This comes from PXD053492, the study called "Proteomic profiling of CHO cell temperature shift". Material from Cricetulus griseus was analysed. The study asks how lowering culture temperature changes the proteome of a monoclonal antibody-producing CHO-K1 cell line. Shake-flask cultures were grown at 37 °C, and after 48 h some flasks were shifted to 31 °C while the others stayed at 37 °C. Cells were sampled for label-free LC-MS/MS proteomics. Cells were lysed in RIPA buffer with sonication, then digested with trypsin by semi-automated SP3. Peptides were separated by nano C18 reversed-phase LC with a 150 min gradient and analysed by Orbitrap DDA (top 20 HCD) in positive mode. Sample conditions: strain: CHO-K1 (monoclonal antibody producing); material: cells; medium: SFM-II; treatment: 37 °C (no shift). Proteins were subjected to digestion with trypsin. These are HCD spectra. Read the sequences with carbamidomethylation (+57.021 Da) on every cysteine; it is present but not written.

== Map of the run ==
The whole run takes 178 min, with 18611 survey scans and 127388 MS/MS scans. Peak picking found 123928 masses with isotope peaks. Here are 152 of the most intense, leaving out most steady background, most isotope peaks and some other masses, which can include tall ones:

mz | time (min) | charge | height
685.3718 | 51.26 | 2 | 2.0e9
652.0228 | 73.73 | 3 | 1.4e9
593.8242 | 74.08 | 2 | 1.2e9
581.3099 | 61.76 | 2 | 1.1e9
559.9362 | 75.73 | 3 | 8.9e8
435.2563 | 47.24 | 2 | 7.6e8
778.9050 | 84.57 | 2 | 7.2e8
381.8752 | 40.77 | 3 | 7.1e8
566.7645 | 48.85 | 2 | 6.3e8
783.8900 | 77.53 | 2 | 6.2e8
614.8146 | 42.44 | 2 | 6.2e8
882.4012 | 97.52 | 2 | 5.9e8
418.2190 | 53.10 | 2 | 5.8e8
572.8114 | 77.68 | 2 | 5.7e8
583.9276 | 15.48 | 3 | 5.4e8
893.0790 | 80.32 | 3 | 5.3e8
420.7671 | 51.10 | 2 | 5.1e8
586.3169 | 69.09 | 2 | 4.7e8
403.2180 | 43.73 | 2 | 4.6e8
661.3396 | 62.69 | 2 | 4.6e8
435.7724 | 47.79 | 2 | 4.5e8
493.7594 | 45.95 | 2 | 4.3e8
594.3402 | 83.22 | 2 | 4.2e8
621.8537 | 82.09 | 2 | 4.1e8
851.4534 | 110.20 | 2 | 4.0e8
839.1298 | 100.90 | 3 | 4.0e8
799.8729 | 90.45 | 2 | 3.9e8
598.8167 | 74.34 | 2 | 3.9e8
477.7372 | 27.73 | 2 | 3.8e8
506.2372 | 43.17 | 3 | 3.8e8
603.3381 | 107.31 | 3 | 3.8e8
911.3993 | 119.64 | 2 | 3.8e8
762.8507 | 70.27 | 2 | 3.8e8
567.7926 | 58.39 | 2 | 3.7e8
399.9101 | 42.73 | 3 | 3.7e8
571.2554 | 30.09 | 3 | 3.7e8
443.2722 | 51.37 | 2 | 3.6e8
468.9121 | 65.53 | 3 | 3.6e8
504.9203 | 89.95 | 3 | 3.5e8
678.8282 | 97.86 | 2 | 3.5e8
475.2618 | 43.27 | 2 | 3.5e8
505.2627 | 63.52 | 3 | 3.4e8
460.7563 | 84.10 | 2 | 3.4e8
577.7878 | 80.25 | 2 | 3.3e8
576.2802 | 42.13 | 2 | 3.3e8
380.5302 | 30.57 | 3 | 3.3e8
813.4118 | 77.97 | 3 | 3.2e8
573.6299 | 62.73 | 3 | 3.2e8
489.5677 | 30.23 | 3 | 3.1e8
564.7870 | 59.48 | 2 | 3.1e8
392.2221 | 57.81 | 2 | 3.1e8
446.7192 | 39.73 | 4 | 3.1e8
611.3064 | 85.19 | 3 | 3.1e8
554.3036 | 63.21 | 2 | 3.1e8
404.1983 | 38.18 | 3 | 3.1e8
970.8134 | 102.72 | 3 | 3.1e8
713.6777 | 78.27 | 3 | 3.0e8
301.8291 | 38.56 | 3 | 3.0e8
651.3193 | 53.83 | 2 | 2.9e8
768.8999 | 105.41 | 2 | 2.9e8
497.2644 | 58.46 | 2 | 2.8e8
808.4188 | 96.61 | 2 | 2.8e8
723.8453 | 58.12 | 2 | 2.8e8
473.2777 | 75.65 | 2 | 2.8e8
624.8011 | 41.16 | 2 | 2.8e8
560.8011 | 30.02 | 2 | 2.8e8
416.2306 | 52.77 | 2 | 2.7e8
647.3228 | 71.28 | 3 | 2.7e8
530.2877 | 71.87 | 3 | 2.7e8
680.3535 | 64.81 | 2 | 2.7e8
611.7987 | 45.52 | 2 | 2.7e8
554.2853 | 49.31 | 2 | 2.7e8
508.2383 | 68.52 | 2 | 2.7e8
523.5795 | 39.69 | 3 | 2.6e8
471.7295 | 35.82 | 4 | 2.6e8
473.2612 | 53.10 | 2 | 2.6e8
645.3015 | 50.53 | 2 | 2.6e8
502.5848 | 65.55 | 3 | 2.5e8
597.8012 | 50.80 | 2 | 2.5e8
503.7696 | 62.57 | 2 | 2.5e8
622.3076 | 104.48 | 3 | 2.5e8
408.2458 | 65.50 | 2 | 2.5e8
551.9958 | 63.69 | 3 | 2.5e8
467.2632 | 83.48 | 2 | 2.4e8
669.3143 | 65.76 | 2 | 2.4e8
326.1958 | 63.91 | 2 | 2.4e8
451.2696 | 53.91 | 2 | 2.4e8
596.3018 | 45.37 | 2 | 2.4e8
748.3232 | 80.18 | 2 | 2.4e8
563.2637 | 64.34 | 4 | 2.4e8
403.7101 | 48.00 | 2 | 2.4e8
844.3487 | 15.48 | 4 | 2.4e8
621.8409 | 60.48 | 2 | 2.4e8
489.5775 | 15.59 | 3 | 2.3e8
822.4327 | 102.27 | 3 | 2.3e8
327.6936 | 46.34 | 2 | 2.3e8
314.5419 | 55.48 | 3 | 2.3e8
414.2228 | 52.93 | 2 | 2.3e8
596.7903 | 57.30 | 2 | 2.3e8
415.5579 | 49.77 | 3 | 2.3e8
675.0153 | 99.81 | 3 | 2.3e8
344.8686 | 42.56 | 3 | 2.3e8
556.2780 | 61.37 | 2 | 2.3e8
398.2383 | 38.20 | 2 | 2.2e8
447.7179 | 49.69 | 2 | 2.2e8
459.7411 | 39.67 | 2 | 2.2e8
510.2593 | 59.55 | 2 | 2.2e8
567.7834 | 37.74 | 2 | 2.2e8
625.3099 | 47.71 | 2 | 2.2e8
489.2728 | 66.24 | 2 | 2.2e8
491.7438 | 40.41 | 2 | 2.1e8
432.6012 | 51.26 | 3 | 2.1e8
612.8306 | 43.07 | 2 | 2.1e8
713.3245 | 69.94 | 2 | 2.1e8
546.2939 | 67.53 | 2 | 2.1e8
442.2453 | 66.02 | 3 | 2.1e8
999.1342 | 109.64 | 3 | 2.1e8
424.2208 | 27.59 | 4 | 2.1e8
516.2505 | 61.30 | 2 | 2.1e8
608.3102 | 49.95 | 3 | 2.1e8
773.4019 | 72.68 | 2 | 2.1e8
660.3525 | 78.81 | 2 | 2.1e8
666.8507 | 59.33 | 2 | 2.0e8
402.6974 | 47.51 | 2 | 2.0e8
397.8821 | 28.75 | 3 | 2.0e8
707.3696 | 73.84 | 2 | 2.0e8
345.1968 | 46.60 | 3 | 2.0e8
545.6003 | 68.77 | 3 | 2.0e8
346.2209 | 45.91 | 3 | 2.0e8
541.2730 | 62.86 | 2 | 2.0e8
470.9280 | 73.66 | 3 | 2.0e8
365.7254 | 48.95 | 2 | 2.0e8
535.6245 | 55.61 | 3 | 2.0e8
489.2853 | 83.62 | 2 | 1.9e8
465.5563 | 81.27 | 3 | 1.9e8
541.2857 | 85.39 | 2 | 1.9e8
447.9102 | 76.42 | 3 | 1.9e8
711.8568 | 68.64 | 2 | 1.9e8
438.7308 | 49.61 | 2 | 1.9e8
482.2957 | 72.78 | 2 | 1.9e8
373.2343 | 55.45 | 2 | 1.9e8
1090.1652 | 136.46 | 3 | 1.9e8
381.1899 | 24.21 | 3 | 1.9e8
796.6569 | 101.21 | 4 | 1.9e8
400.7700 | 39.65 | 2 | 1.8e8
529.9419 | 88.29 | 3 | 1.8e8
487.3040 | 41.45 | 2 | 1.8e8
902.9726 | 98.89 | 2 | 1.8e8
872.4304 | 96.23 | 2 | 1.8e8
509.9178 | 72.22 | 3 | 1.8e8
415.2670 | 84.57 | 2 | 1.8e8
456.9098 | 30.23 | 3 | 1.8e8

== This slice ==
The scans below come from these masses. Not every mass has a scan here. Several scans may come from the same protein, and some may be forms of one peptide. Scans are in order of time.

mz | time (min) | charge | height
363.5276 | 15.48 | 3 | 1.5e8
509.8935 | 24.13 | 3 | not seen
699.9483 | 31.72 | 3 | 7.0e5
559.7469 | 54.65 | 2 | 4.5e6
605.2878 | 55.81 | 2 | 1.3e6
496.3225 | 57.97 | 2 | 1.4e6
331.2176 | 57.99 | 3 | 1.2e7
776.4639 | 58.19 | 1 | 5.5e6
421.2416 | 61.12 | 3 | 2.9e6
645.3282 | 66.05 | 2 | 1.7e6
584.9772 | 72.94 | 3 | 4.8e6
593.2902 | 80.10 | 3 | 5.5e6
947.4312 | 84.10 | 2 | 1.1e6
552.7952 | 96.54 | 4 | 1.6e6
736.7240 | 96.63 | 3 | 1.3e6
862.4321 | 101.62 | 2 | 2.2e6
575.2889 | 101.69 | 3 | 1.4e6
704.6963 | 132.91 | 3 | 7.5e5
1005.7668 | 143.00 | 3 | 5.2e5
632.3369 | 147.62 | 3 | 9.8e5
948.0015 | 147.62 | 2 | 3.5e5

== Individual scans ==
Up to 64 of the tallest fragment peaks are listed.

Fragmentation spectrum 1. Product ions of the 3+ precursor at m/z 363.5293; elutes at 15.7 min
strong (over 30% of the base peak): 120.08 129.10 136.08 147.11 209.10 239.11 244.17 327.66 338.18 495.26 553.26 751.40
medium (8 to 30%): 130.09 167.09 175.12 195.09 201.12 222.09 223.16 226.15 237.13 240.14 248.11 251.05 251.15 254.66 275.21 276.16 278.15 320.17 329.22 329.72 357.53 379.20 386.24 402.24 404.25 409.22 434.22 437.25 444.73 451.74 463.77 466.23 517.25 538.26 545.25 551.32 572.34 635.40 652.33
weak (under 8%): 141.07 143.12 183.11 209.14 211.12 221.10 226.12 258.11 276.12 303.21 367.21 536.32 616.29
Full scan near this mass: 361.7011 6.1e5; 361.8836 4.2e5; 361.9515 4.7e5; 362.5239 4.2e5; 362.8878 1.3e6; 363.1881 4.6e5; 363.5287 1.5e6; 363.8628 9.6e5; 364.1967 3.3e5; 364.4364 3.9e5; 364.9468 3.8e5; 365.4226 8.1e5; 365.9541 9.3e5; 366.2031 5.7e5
Assigned peaks: y(1) = 147.11, y(2) = 278.15, y(3) = 379.20, y(4) = 466.23, y(5) = 553.26, y(6) = 652.33, y(7) = 751.40, y(8)(2+) = 444.73, y(9)(2+) = 495.26, b(2) = 201.12, b(3) = 338.18, b(4) = 437.25, b(5) = 536.32, y(1)-H2O = 129.10, y(1)-NH3 = 130.09, b(2)-H2O = 183.11, b(3)-H2O = 320.17, p-H2O(3+) = 357.53, internal-SST = 276.12
Rank 1: VTHVVSSTMK
Confidence in the match: near certain, 99%
Runners-up: none found
Apparently also in the isolation window: HLTGEFEKK/3 at m/z 363.53, with b(2) = 251.15, y(2) = 275.21, y(3) = 404.25, b(4) = 409.22, b(5) = 538.26, y(4) = 551.32

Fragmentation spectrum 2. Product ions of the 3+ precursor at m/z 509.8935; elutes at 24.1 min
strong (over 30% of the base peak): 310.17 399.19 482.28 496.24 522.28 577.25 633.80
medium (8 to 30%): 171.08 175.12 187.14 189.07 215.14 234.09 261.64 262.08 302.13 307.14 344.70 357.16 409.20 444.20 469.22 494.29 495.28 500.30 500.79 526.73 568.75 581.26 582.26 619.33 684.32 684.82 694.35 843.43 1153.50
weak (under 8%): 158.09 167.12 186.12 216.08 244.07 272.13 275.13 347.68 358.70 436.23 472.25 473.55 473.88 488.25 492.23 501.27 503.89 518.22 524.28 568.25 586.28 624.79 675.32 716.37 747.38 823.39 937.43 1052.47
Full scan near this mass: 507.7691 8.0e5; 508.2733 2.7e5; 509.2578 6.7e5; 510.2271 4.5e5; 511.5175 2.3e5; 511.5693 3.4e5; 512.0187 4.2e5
Assigned peaks: y(2) = 307.14, y(3) = 444.20, y(4) = 581.26, y(5) = 694.35, y(5)(2+) = 347.68, y(6) = 823.39, y(7) = 937.43, y(7)(2+) = 469.22, y(8) = 1052.47, y(8)(2+) = 526.73, y(9) = 1153.50, y(9)(2+) = 577.25, y(10)(2+) = 633.80, y(11)(2+) = 684.32, b(2) = 262.08, y(8)-NH3(2+) = 518.22, y(9)-H2O(2+) = 568.25, y(9)-NH3(2+) = 568.75, y(10)-H2O(2+) = 624.79, y(11)-H2O(2+) = 675.32, b(2)-H2O = 244.07, b(3)-H2O = 357.16, a(2) = 234.09, p-H2O(3+) = 503.89, y(11)(2+)+i = 684.82
Rank 1: CTLTDNEIHHCK
Confidence in the match: near certain, 99%
Runners-up: none found

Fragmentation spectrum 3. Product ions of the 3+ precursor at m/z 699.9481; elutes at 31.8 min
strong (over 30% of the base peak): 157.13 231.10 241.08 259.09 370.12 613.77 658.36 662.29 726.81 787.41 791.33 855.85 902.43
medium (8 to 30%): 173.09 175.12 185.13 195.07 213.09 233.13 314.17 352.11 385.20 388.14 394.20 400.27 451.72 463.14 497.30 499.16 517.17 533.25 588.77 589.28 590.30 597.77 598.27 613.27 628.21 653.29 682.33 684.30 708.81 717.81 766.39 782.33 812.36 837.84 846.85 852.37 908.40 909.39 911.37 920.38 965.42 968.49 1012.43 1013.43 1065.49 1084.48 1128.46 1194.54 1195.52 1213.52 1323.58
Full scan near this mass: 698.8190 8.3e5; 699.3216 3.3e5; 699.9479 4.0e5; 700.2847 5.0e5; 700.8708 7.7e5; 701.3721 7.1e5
Assigned peaks: y(1) = 175.12, y(3) = 400.27, y(6) = 658.36, y(7) = 787.41, y(7)(2+) = 394.20, y(8) = 902.43, y(8)(2+) = 451.72, y(9) = 1065.49, y(9)(2+) = 533.25, y(10) = 1194.54, y(10)(2+) = 597.77, y(11) = 1323.58, y(11)(2+) = 662.29, y(12)(2+) = 726.81, y(13)(2+) = 791.33, y(14)(2+) = 855.85, y(15)(2+) = 920.38, b(2) = 259.09, b(3) = 388.14, b(4) = 517.17, y(7)-H2O(2+) = 385.20, y(10)-H2O(2+) = 588.77, y(11)-H2O(2+) = 653.29, y(12)-H2O(2+) = 717.81, y(13)-H2O(2+) = 782.33, y(14)-H2O(2+) = 846.85, y(15)-H2O(2+) = 911.37, b(2)-H2O = 241.08, b(3)-H2O = 370.12, b(4)-H2O = 499.16, b(5)-H2O = 628.21, a(2) = 231.10
Rank 1: EEEEEEEEYDEGSNPKR
Confidence in the match: near certain, 99%
Runners-up: none found

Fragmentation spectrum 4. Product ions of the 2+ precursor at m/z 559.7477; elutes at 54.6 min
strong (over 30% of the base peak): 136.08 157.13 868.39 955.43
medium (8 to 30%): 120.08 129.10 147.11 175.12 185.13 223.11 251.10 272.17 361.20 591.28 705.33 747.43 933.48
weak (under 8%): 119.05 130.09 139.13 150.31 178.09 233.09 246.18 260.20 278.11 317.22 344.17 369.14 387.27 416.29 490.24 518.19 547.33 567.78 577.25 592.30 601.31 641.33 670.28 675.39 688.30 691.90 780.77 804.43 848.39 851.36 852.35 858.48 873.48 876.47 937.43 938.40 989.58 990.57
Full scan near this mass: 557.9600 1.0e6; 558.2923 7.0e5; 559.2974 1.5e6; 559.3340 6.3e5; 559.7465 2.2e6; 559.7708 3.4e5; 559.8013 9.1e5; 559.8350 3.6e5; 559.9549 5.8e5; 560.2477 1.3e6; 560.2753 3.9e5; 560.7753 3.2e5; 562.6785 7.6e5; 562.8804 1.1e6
Assigned peaks: y(1) = 175.12, y(2) = 361.20, y(3) = 490.24, y(4) = 591.28, y(5) = 705.33, y(6) = 868.39, y(7) = 955.43, b(2) = 251.10, y(2)-NH3 = 344.17, y(5)-NH3 = 688.30, y(6)-NH3 = 851.36, y(7)-H2O = 937.43, y(7)-NH3 = 938.40, b(2)-H2O = 233.09, a(2) = 223.11, internal-YN = 278.11, immonium Y = 136.08
Rank 1: YSYNTEWR
Confidence in the match: near certain, 99%
Runners-up: none found
Apparently also in the isolation window: AIEEQMVAVK/2 at m/z 559.30, with y(1) = 147.11, b(2) = 185.13, y(2) = 246.18, y(3) = 317.22, y(4) = 416.29, y(5) = 547.33, y(6) = 675.39, y(7) = 804.43

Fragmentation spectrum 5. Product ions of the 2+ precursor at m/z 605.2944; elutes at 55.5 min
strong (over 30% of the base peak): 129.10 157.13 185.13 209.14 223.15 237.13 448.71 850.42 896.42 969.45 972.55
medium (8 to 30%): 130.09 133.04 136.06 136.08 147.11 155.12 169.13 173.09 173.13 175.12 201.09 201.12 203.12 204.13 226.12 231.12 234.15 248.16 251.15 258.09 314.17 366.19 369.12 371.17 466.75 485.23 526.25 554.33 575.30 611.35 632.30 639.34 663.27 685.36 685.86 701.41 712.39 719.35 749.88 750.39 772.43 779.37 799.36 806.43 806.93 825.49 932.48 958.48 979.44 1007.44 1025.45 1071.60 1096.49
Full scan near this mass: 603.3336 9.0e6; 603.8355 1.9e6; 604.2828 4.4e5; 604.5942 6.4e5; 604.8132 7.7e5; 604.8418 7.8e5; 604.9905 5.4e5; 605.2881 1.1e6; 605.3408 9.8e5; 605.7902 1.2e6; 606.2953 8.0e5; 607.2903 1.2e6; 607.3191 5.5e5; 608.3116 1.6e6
Assigned peaks: y(1) = 147.11, y(2) = 234.15, y(4) = 526.25, y(5) = 639.34, y(6) = 799.36, y(7) = 896.42, y(7)(2+) = 448.71, y(8) = 1025.45, y(9) = 1096.49, b(2) = 185.13, b(3) = 314.17, y(1)-H2O = 129.10, y(1)-NH3 = 130.09, y(8)-H2O = 1007.44, a(2) = 157.13, internal-PCI = 371.17, immonium C(cam) = 133.04, immonium Y = 136.08
Rank 1: LAEPCIYESK
Confidence in the match: near certain, 99%
Runners-up: none found
Apparently also in the isolation window: HVFLTGPPGVGK/2 at m/z 604.84, with y(2) = 204.13, b(2) = 237.13, y(6) = 554.33, y(7) = 611.35, y(8) = 712.39, y(10) = 972.55

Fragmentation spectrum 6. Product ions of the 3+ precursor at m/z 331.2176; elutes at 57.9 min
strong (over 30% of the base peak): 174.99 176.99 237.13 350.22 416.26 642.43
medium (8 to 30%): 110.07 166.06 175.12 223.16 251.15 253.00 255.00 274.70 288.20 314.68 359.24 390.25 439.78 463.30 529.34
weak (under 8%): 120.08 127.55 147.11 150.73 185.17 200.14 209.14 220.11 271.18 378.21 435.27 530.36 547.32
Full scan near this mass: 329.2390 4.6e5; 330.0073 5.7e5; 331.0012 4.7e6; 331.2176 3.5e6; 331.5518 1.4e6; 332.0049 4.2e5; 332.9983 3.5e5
Assigned peaks: y(1) = 175.12, y(2) = 288.20, y(3) = 359.24, y(4) = 416.26, y(5) = 529.34, y(6) = 642.43, y(7)(2+) = 390.25, y(8)(2+) = 439.78, b(3) = 350.22, b(4) = 463.30, y(2)-NH3 = 271.18, a(2) = 185.17, internal-VH-CO = 209.14, internal-HI-CO = 223.16, internal-VH = 237.13, internal-HI = 251.15, immonium H = 110.07
Rank 1: LVHIIGALR
Confidence in the match: near certain, 99%
Runners-up: none found

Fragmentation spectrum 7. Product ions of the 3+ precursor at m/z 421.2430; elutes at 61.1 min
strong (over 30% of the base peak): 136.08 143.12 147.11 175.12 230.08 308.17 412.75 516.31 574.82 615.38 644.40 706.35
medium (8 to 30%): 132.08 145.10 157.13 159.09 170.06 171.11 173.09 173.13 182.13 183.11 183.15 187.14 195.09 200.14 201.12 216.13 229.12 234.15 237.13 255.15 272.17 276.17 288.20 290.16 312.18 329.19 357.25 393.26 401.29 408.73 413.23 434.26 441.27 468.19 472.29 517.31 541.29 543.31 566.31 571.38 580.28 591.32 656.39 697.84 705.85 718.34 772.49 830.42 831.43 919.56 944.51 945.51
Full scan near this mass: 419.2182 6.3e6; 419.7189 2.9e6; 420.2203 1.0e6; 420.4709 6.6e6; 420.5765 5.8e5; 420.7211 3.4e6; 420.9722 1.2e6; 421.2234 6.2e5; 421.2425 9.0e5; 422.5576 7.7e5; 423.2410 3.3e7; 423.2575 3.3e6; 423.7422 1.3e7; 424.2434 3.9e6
Assigned peaks: y(1) = 147.11, y(2) = 234.15, y(4) = 434.26, y(6) = 644.40, y(7) = 772.49, y(8) = 919.56, y(9)(2+) = 517.31, y(10)(2+) = 574.82, b(2) = 229.12, y(2)-H2O = 216.13, y(10)-NH3(2+) = 566.31, a(2) = 201.12
Rank 1: IDNFKPLSLSK
Confidence in the match: near certain, 99%
Runners-up: none found

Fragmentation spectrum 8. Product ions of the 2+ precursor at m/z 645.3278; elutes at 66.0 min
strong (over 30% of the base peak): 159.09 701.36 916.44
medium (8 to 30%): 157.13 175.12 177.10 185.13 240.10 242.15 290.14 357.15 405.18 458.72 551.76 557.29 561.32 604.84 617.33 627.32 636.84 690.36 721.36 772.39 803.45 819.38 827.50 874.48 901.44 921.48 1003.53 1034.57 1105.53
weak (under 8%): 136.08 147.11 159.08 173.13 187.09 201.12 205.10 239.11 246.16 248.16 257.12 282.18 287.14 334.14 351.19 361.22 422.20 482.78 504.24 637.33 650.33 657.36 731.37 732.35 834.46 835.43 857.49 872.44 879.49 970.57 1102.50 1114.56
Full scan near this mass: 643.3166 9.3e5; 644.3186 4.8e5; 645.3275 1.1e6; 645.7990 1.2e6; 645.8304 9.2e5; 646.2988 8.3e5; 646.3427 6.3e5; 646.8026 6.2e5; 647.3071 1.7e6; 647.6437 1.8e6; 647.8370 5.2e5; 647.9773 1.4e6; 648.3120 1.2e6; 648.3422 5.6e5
Assigned peaks: y(1) = 147.11, y(2) = 248.16, y(5) = 561.32, y(6) = 690.36, y(7) = 803.45, y(8) = 874.48, y(9) = 1003.53, b(2) = 159.08, b(3) = 287.14, y(10)-NH3 = 1114.56, y(10)-H2O(2+) = 557.29
Rank 1: SAQEALEAIETK
Confidence in the match: very likely, 90%
Runners-up: none found

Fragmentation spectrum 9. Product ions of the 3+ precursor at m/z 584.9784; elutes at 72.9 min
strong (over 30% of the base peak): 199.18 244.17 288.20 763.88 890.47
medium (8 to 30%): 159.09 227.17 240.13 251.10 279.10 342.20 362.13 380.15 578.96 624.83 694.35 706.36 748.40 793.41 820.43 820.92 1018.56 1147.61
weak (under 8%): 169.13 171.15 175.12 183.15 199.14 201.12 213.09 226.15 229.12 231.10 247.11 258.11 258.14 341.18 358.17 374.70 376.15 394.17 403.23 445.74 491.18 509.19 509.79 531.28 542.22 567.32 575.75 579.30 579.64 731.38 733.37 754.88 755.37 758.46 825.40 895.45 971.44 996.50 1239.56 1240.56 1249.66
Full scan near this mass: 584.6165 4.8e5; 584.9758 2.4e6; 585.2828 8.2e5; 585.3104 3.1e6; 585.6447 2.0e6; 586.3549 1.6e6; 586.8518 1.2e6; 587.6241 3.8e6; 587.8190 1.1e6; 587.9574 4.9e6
Assigned peaks: y(1) = 175.12, y(2) = 288.20, y(3) = 403.23, y(4) = 531.28, y(5) = 694.35, y(6) = 793.41, y(7) = 890.47, y(7)(2+) = 445.74, y(8) = 1018.56, y(8)(2+) = 509.79, y(9) = 1147.61, y(10)(2+) = 624.83, y(11)(2+) = 706.36, y(12)(2+) = 763.88, y(13)(2+) = 820.43, b(2) = 227.17, b(3) = 342.20, b(12)(2+) = 733.37, y(12)-H2O(2+) = 754.88, y(12)-NH3(2+) = 755.37, a(2) = 199.18, p-NH3(3+) = 579.30, internal-LD-CO = 201.12, internal-TE-H2O = 213.09, internal-KP = 226.15, internal-LD = 229.12, internal-TE = 231.10, internal-EK-H2O = 240.13, internal-DY-CO = 251.10, internal-EK = 258.14, internal-DY = 279.10, internal-DYT-H2O = 362.13, internal-DYT = 380.15, internal-DYTE = 509.19, p-NH3(3+)+i = 579.64, y(13)(2+)+i = 820.92
Rank 1: LLDYTEKPVYQDLR
Confidence in the match: near certain, 99%
Runners-up: none found

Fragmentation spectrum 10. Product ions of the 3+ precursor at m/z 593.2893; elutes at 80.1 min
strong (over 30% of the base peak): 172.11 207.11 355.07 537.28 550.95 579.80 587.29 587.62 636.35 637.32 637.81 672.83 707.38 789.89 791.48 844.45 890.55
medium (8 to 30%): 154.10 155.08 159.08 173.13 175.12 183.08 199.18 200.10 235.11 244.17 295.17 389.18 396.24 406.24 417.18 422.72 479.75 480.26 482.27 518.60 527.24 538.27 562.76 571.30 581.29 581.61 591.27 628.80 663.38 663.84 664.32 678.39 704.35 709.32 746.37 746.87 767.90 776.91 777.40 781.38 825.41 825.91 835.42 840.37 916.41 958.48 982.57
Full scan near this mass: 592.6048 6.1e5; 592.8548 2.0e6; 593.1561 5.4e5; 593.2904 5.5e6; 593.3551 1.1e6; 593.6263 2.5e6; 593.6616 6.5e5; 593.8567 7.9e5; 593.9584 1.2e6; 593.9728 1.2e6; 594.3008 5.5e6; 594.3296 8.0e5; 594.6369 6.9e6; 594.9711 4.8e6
Assigned peaks: y(1) = 175.12, y(4) = 480.26, y(5) = 537.28, y(6) = 636.35, y(7) = 707.38, y(8) = 844.45, y(8)(2+) = 422.72, y(9) = 958.48, y(9)(2+) = 479.75, y(11)(2+) = 579.80, y(12)(2+) = 637.32, y(13)(2+) = 672.83, y(14)(2+) = 746.37, y(15)(2+) = 789.89, y(16)(2+) = 825.41, b(2) = 200.10, y(11)-NH3(2+) = 571.30, y(12)-NH3(2+) = 628.80, y(13)-H2O(2+) = 663.84, y(13)-NH3(2+) = 664.32, y(15)-NH3(2+) = 781.38, b(2)-NH3 = 183.08, b(4)-NH3 = 417.18, b(9)-H2O = 916.41, b(10)-H2O(2+) = 527.24, b(11)-H2O(2+) = 562.76, a(2) = 172.11, p-H2O(3+) = 587.29, p-NH3(3+) = 587.62, internal-AS = 159.08, internal-SF-CO = 207.11, internal-SF = 235.11, y(16)(2+)+i = 825.91
Rank 1: QASFADSLNHAVGFASR
Confidence in the match: near certain, 99%
Runners-up: none found

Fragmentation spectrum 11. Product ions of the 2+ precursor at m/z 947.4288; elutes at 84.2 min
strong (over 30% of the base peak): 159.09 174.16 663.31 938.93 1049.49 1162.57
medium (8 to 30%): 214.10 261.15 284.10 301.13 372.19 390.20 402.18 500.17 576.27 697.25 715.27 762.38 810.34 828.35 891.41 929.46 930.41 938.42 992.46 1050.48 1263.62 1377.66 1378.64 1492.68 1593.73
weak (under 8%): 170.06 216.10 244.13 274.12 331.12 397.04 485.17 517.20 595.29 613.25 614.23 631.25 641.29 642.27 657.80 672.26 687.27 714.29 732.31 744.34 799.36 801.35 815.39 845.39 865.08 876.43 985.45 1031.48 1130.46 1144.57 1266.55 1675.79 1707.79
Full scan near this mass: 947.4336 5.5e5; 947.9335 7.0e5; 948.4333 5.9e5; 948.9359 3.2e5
Assigned peaks: y(2) = 261.15, y(3) = 390.20, y(4) = 576.27, y(5) = 663.31, y(6) = 762.38, y(7) = 891.41, y(8) = 992.46, y(9) = 1049.49, y(10) = 1162.57, y(11) = 1263.62, y(12) = 1377.66, y(13) = 1492.68, y(14) = 1593.73, y(15) = 1707.79, b(2) = 301.13, b(3) = 402.18, b(4) = 517.20, b(5) = 631.25, y(2)-NH3 = 244.13, y(3)-H2O = 372.19, y(9)-H2O = 1031.48, y(10)-H2O = 1144.57, b(2)-NH3 = 284.10, b(4)-NH3 = 500.17, b(5)-NH3 = 614.23, b(6)-H2O = 714.29, b(6)-NH3 = 715.27, b(7)-NH3 = 828.35, b(9)-H2O = 985.45, p-H2O(2+) = 938.42, p-NH3(2+) = 938.93, internal-NT = 216.10, internal-SW = 274.12, internal-NTD = 331.12, immonium W = 159.09
Rank 1: WNTDNTLGTEVSWENK
Confidence in the match: near certain, 99%
Runners-up: none found

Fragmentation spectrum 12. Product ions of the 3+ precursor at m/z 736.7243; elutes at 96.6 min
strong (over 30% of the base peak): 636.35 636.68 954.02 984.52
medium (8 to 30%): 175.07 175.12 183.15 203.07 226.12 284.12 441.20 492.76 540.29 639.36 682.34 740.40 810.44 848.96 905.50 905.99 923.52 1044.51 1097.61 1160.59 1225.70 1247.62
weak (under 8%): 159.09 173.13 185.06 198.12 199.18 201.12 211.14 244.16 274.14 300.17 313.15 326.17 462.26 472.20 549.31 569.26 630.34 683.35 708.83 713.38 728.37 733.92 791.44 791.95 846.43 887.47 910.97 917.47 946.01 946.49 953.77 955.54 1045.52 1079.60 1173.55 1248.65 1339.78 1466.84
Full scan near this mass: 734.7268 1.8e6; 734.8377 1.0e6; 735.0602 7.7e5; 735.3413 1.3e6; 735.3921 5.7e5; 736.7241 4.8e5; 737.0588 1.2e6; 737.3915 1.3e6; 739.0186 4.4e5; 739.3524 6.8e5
Assigned peaks: y(1) = 175.12, y(4) = 540.29, y(5) = 639.36, y(6) = 740.40, y(7) = 887.47, y(8) = 984.52, y(8)(2+) = 492.76, y(9) = 1097.61, y(9)(2+) = 549.31, y(10) = 1225.70, y(12) = 1466.84, y(12)(2+) = 733.92, y(13)(2+) = 791.44, y(14)(2+) = 848.96, y(15)(2+) = 905.50, y(16)(2+) = 954.02, y(16)(3+) = 636.35, b(2) = 203.07, y(9)-H2O = 1079.60, b(2)-H2O = 185.06, b(3)-H2O = 284.12, a(2) = 175.07, a(3) = 274.14, internal-TV-CO = 173.13, internal-PL-CO = 183.15, internal-TV = 201.12, internal-PL = 211.14, internal-PLD = 326.17, internal-PLDD = 441.20, internal-LDDQ = 472.20, internal-PLDDQ = 569.26, internal-PLDDQL = 682.34, y(16)(3+)+i = 636.68
Rank 1: DSVPLDDQLKLPFTVVHER
Confidence in the match: near certain, 99%
Runners-up: none found

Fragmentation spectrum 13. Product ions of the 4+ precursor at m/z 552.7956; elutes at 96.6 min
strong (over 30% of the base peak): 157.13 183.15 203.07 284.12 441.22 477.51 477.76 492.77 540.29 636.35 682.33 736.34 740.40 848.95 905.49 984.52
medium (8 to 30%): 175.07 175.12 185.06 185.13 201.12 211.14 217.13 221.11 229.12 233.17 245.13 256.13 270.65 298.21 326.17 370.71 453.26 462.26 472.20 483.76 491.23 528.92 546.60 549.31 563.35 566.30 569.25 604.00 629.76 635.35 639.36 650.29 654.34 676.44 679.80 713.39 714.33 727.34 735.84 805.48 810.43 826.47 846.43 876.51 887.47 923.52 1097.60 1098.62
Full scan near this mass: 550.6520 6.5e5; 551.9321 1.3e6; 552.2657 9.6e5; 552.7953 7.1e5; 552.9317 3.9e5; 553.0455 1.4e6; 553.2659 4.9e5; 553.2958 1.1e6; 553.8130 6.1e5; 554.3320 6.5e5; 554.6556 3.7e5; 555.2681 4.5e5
The same neutral mass as scan 12, in a different charge state and at about the same time. Recurring here: scan 12's y(7), y(8), y(8)(2+), y(9), y(9)(2+), y(14)(2+), y(15)(2+) and y(16)(3+).
Assigned peaks: y(1) = 175.12, y(3) = 441.22, y(3)(2+) = 221.11, y(4) = 540.29, y(4)(2+) = 270.65, y(5) = 639.36, y(6) = 740.40, y(6)(2+) = 370.71, y(7) = 887.47, y(8) = 984.52, y(8)(2+) = 492.77, y(9) = 1097.60, y(9)(2+) = 549.31, y(14)(2+) = 848.95, y(14)(3+) = 566.30, y(15)(2+) = 905.49, y(15)(3+) = 604.00, y(16)(3+) = 636.35, y(16)(4+) = 477.51, b(2) = 203.07, y(8)-H2O(2+) = 483.76, b(2)-H2O = 185.06, b(3)-H2O = 284.12, a(2) = 175.07, internal-PL-CO = 183.15, internal-TV = 201.12, internal-PL = 211.14, internal-PF-CO = 217.13, internal-LD = 229.12, internal-PF = 245.13, internal-PLD = 326.17, internal-LDDQ = 472.20, internal-PLDDQ = 569.25, y(16)(4+)+i = 477.76
Rank 1: DSVPLDDQLKLPFTVVHER
Confidence in the match: near certain, 99%
Runners-up: none found

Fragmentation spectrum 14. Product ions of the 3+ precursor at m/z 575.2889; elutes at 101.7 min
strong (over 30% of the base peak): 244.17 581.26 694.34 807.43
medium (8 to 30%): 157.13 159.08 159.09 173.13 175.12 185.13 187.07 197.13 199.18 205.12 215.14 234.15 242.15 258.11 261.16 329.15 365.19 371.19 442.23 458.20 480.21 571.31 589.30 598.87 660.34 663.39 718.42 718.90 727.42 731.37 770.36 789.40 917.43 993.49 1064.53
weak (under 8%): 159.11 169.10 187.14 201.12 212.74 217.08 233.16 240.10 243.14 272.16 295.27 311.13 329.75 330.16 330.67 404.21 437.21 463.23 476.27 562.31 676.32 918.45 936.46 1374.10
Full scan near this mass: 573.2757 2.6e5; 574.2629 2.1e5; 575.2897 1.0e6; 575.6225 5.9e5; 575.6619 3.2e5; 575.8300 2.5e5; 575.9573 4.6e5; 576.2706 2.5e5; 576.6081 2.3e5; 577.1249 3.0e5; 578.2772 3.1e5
Assigned peaks: y(2) = 234.15, y(3) = 365.19, y(4) = 480.21, y(5) = 581.26, y(6) = 694.34, y(7) = 807.43, y(7)(2+) = 404.21, y(8) = 936.46, y(9) = 993.49, y(10) = 1064.53, b(2) = 185.13, b(4) = 442.23, b(5) = 589.30, b(6) = 660.34, b(7) = 731.37, b(9) = 917.43, y(8)-H2O = 918.45, a(2) = 157.13, internal-GE-CO = 159.08, internal-GE = 187.07, internal-IT-H2O = 197.13, internal-IT = 215.14, internal-TD = 217.08, internal-EQ-H2O = 240.10, internal-EI = 243.14, internal-EQ = 258.11, internal-AEQ = 329.15, internal-ITD = 330.16, internal-AGEI = 371.19
Rank 1: LAEQFAAGEIITDMSK
Confidence in the match: near certain, 99%
Runners-up: none found

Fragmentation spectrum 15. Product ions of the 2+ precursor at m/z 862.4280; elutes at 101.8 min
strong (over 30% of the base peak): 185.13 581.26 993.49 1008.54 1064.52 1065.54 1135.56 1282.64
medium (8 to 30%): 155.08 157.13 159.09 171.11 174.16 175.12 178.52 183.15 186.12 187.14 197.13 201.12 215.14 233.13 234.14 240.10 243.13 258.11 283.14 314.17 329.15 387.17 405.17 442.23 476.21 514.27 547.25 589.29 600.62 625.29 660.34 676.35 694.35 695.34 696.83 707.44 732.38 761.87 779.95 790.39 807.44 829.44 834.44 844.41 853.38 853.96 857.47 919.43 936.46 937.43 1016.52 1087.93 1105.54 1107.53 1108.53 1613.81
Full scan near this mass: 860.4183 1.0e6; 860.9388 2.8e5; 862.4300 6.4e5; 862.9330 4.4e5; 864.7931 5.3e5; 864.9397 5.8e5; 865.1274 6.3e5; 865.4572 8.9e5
Same neutral mass as scan 14, in a different charge state and at about the same time. The peaks in common include that scan's b(6), y(2), y(5), y(6), y(7), y(8), y(9) and y(10).
Assigned peaks: y(2) = 234.14, y(5) = 581.26, y(6) = 694.35, y(7) = 807.44, y(8) = 936.46, y(9) = 993.49, y(10) = 1064.52, y(11) = 1135.56, y(12) = 1282.64, b(2) = 185.13, b(3) = 314.17, b(4) = 442.23, b(5) = 589.29, b(6) = 660.34, y(7)-NH3 = 790.39, y(8)-NH3 = 919.43, y(13)-H2O(2+) = 696.83, y(14)-NH3(2+) = 761.87, a(2) = 157.13, internal-IT-CO = 187.14, internal-IT-H2O = 197.13, internal-IT = 215.14, internal-EQ-H2O = 240.10, internal-EI = 243.13, internal-EQ = 258.11, internal-AEQ = 329.15, internal-EQF-H2O = 387.17, internal-EQF = 405.17
Rank 1: LAEQFAAGEIITDMSK
Confidence in the match: near certain, 99%
Runners-up: none found

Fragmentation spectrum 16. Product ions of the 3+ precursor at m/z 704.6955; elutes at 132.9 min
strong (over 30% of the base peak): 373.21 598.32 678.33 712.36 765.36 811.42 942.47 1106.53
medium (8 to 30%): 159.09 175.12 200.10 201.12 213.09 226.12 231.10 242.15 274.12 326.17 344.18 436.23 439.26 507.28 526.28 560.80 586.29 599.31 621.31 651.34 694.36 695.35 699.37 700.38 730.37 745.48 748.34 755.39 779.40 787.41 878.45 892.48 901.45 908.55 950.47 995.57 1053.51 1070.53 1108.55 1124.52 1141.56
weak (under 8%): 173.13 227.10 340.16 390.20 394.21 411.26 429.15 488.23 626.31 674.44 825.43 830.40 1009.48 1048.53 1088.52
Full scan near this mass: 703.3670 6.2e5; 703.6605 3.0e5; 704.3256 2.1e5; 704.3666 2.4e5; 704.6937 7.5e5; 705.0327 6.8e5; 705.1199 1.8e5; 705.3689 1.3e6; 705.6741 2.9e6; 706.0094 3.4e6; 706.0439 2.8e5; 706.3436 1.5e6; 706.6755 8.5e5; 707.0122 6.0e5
Assigned peaks: y(3) = 373.21, y(5) = 598.32, y(6) = 712.36, y(7) = 811.42, y(8) = 942.47, y(9) = 1070.53, y(10) = 1141.56, b(2) = 231.10, b(3) = 344.18, b(6) = 730.37, y(11)-H2O(2+) = 626.31, b(2)-H2O = 213.09, b(3)-H2O = 326.17, b(4)-H2O = 439.26, b(5)-H2O = 526.28, internal-NPQ = 340.16, immonium W = 159.09
Rank 1: ETLLSWLQAQMVNPQPEK
Confidence in the match: near certain, 99%
Runners-up: none found
Apparently also in the isolation window: DIHTLAQLISAYSLVDPEK/3 at m/z 705.04, with y(4) = 488.23, b(6) = 651.34, b(7) = 779.40, y(7) = 787.41, b(8) = 892.48, y(8) = 950.47, y(10) = 1108.55

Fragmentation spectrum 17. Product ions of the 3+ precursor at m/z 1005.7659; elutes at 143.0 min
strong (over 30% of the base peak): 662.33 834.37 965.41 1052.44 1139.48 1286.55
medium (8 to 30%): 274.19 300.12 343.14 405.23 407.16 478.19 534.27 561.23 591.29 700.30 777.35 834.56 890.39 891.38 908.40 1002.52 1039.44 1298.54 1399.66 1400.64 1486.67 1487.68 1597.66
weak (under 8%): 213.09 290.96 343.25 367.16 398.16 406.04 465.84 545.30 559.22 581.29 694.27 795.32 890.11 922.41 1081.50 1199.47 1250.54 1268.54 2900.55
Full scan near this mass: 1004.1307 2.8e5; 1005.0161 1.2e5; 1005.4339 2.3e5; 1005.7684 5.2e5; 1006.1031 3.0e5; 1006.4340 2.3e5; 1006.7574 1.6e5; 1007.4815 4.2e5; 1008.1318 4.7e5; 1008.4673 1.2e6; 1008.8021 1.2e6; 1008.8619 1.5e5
Assigned peaks: no assignments
Rank 1: no reliable match

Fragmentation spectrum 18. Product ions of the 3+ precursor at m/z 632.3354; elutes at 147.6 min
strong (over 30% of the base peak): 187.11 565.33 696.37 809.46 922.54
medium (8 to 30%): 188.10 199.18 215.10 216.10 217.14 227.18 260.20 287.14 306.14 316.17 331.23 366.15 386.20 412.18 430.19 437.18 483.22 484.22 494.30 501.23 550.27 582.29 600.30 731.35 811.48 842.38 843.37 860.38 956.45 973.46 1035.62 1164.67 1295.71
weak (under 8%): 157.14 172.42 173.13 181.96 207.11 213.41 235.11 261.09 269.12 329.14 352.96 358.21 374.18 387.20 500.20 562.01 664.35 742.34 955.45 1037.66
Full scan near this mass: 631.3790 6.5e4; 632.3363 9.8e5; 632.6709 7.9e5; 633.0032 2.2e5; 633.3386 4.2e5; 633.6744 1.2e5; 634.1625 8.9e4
Assigned peaks: y(2) = 260.20, y(3) = 331.23, y(4) = 494.30, y(5) = 565.33, y(6) = 696.37, y(7) = 809.46, y(8) = 922.54, y(9) = 1035.62, y(10) = 1164.67, y(11) = 1295.71, b(2) = 215.10, b(3) = 329.14, b(4) = 430.19, b(5) = 501.23, b(6) = 600.30, b(7) = 731.35, b(8) = 860.38, b(9) = 973.46, b(4)-H2O = 412.18, b(5)-H2O = 483.22, b(6)-H2O = 582.29, b(8)-H2O = 842.38, b(9)-H2O = 955.45, b(9)-NH3 = 956.45, a(2) = 187.11, internal-LL-CO = 199.18, internal-AY-CO = 207.11, internal-NT = 216.10, internal-LL = 227.18, internal-AY = 235.11, internal-ME = 261.09, internal-NTA-H2O = 269.12, internal-NTA = 287.14, internal-AYA = 306.14, internal-IMA = 316.17, internal-LIM = 358.21, internal-MAY = 366.15, internal-MEL = 374.18, internal-VNTA = 386.20, internal-MAYA = 437.18
Rank 1: DVNTAVMELLIMAYALK
Confidence in the match: near certain, 99%
Runners-up: none found

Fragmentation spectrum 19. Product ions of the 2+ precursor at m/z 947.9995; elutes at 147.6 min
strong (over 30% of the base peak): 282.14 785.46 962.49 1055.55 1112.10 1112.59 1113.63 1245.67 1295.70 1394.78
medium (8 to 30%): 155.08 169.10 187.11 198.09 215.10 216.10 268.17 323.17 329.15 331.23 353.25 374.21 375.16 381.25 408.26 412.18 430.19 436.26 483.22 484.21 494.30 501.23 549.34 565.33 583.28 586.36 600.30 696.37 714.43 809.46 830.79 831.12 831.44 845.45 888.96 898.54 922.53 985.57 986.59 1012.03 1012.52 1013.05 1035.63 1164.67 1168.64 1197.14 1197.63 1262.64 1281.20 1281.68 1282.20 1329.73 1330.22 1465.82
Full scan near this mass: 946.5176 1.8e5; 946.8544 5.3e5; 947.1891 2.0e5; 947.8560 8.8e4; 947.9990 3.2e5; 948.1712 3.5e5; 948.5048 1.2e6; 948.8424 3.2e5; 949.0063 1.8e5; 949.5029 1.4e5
The same neutral mass as scan 18, in a different charge state and at about the same time. The peaks in common include that scan's y(4), y(5), y(6), y(7), y(8), y(9), y(10) and y(11).
Assigned peaks: y(3) = 331.23, y(4) = 494.30, y(5) = 565.33, y(6) = 696.37, y(7) = 809.46, y(8) = 922.53, y(9) = 1035.63, y(10) = 1164.67, y(11) = 1295.70, y(12) = 1394.78, y(13) = 1465.82, b(2) = 215.10, b(3) = 329.15, b(4) = 430.19, b(5) = 501.23, b(6) = 600.30, b(4)-H2O = 412.18, b(5)-H2O = 483.22, b(5)-NH3 = 484.21, b(6)-NH3 = 583.28, a(2) = 187.11
Rank 1: DVNTAVMELLIMAYALK
Confidence in the match: near certain, 99%
Runners-up: none found

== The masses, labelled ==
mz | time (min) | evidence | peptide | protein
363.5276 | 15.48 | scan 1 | VTHVVSSTMK | Shcbp1
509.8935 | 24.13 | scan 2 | CTLTDNEIHHCK | Shcbp1
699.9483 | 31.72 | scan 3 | EEEEEEEEYDEGSNPKR | Mlec
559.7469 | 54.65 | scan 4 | YSYNTEWR | Tmem43
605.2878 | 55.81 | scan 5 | LAEPCIYESK | Shcbp1
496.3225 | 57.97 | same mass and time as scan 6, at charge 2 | LVHIIGALR | Tmem43
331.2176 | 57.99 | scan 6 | LVHIIGALR | Tmem43
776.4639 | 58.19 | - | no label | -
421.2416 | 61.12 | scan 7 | IDNFKPLSLSK | Tmem43
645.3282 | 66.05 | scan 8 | SAQEALEAIETK | Xpot
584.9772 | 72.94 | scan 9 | LLDYTEKPVYQDLR | Vrk1
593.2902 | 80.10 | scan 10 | QASFADSLNHAVGFASR | Xpot
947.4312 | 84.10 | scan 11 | WNTDNTLGTEVSWENK | Vdac3
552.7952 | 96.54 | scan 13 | DSVPLDDQLKLPFTVVHER | Pigs
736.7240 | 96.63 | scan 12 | DSVPLDDQLKLPFTVVHER | Pigs
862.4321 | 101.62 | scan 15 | LAEQFAAGEIITDMSK | Vrk1
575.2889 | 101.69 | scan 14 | LAEQFAAGEIITDMSK | Vrk1
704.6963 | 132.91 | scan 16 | ETLLSWLQAQMVNPQPEK | Xpot
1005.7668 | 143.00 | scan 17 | no label | -
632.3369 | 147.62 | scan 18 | DVNTAVMELLIMAYALK | Prpsap1
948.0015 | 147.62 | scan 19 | DVNTAVMELLIMAYALK | Prpsap1

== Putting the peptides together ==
- Scans 1, 2 and 5: 3 peptides of SHC SH2 domain-binding protein 1 (Shcbp1, G3I3N1). These scans cover residues 144-153, 331-340 and 500-511 of its 668 residues.
- Scans 4, 6 and 7: 3 peptides of Transmembrane protein 43 (Tmem43, G3GS14). These scans cover residues 88-96, 145-152 and 200-210 of its 400 residues.
- Scans 8, 10 and 16: 3 peptides of Exportin-T (Xpot, G3H9J8). These scans cover residues 81-98, 317-328 and 644-660 of its 962 residues.
- Scans 9, 14 and 15: 2 peptides of Serine/threonine-protein kinase VRK1 (Vrk1, A0A8C2M2U9). These scans cover residues 19-34 and 308-321 of its 443 residues.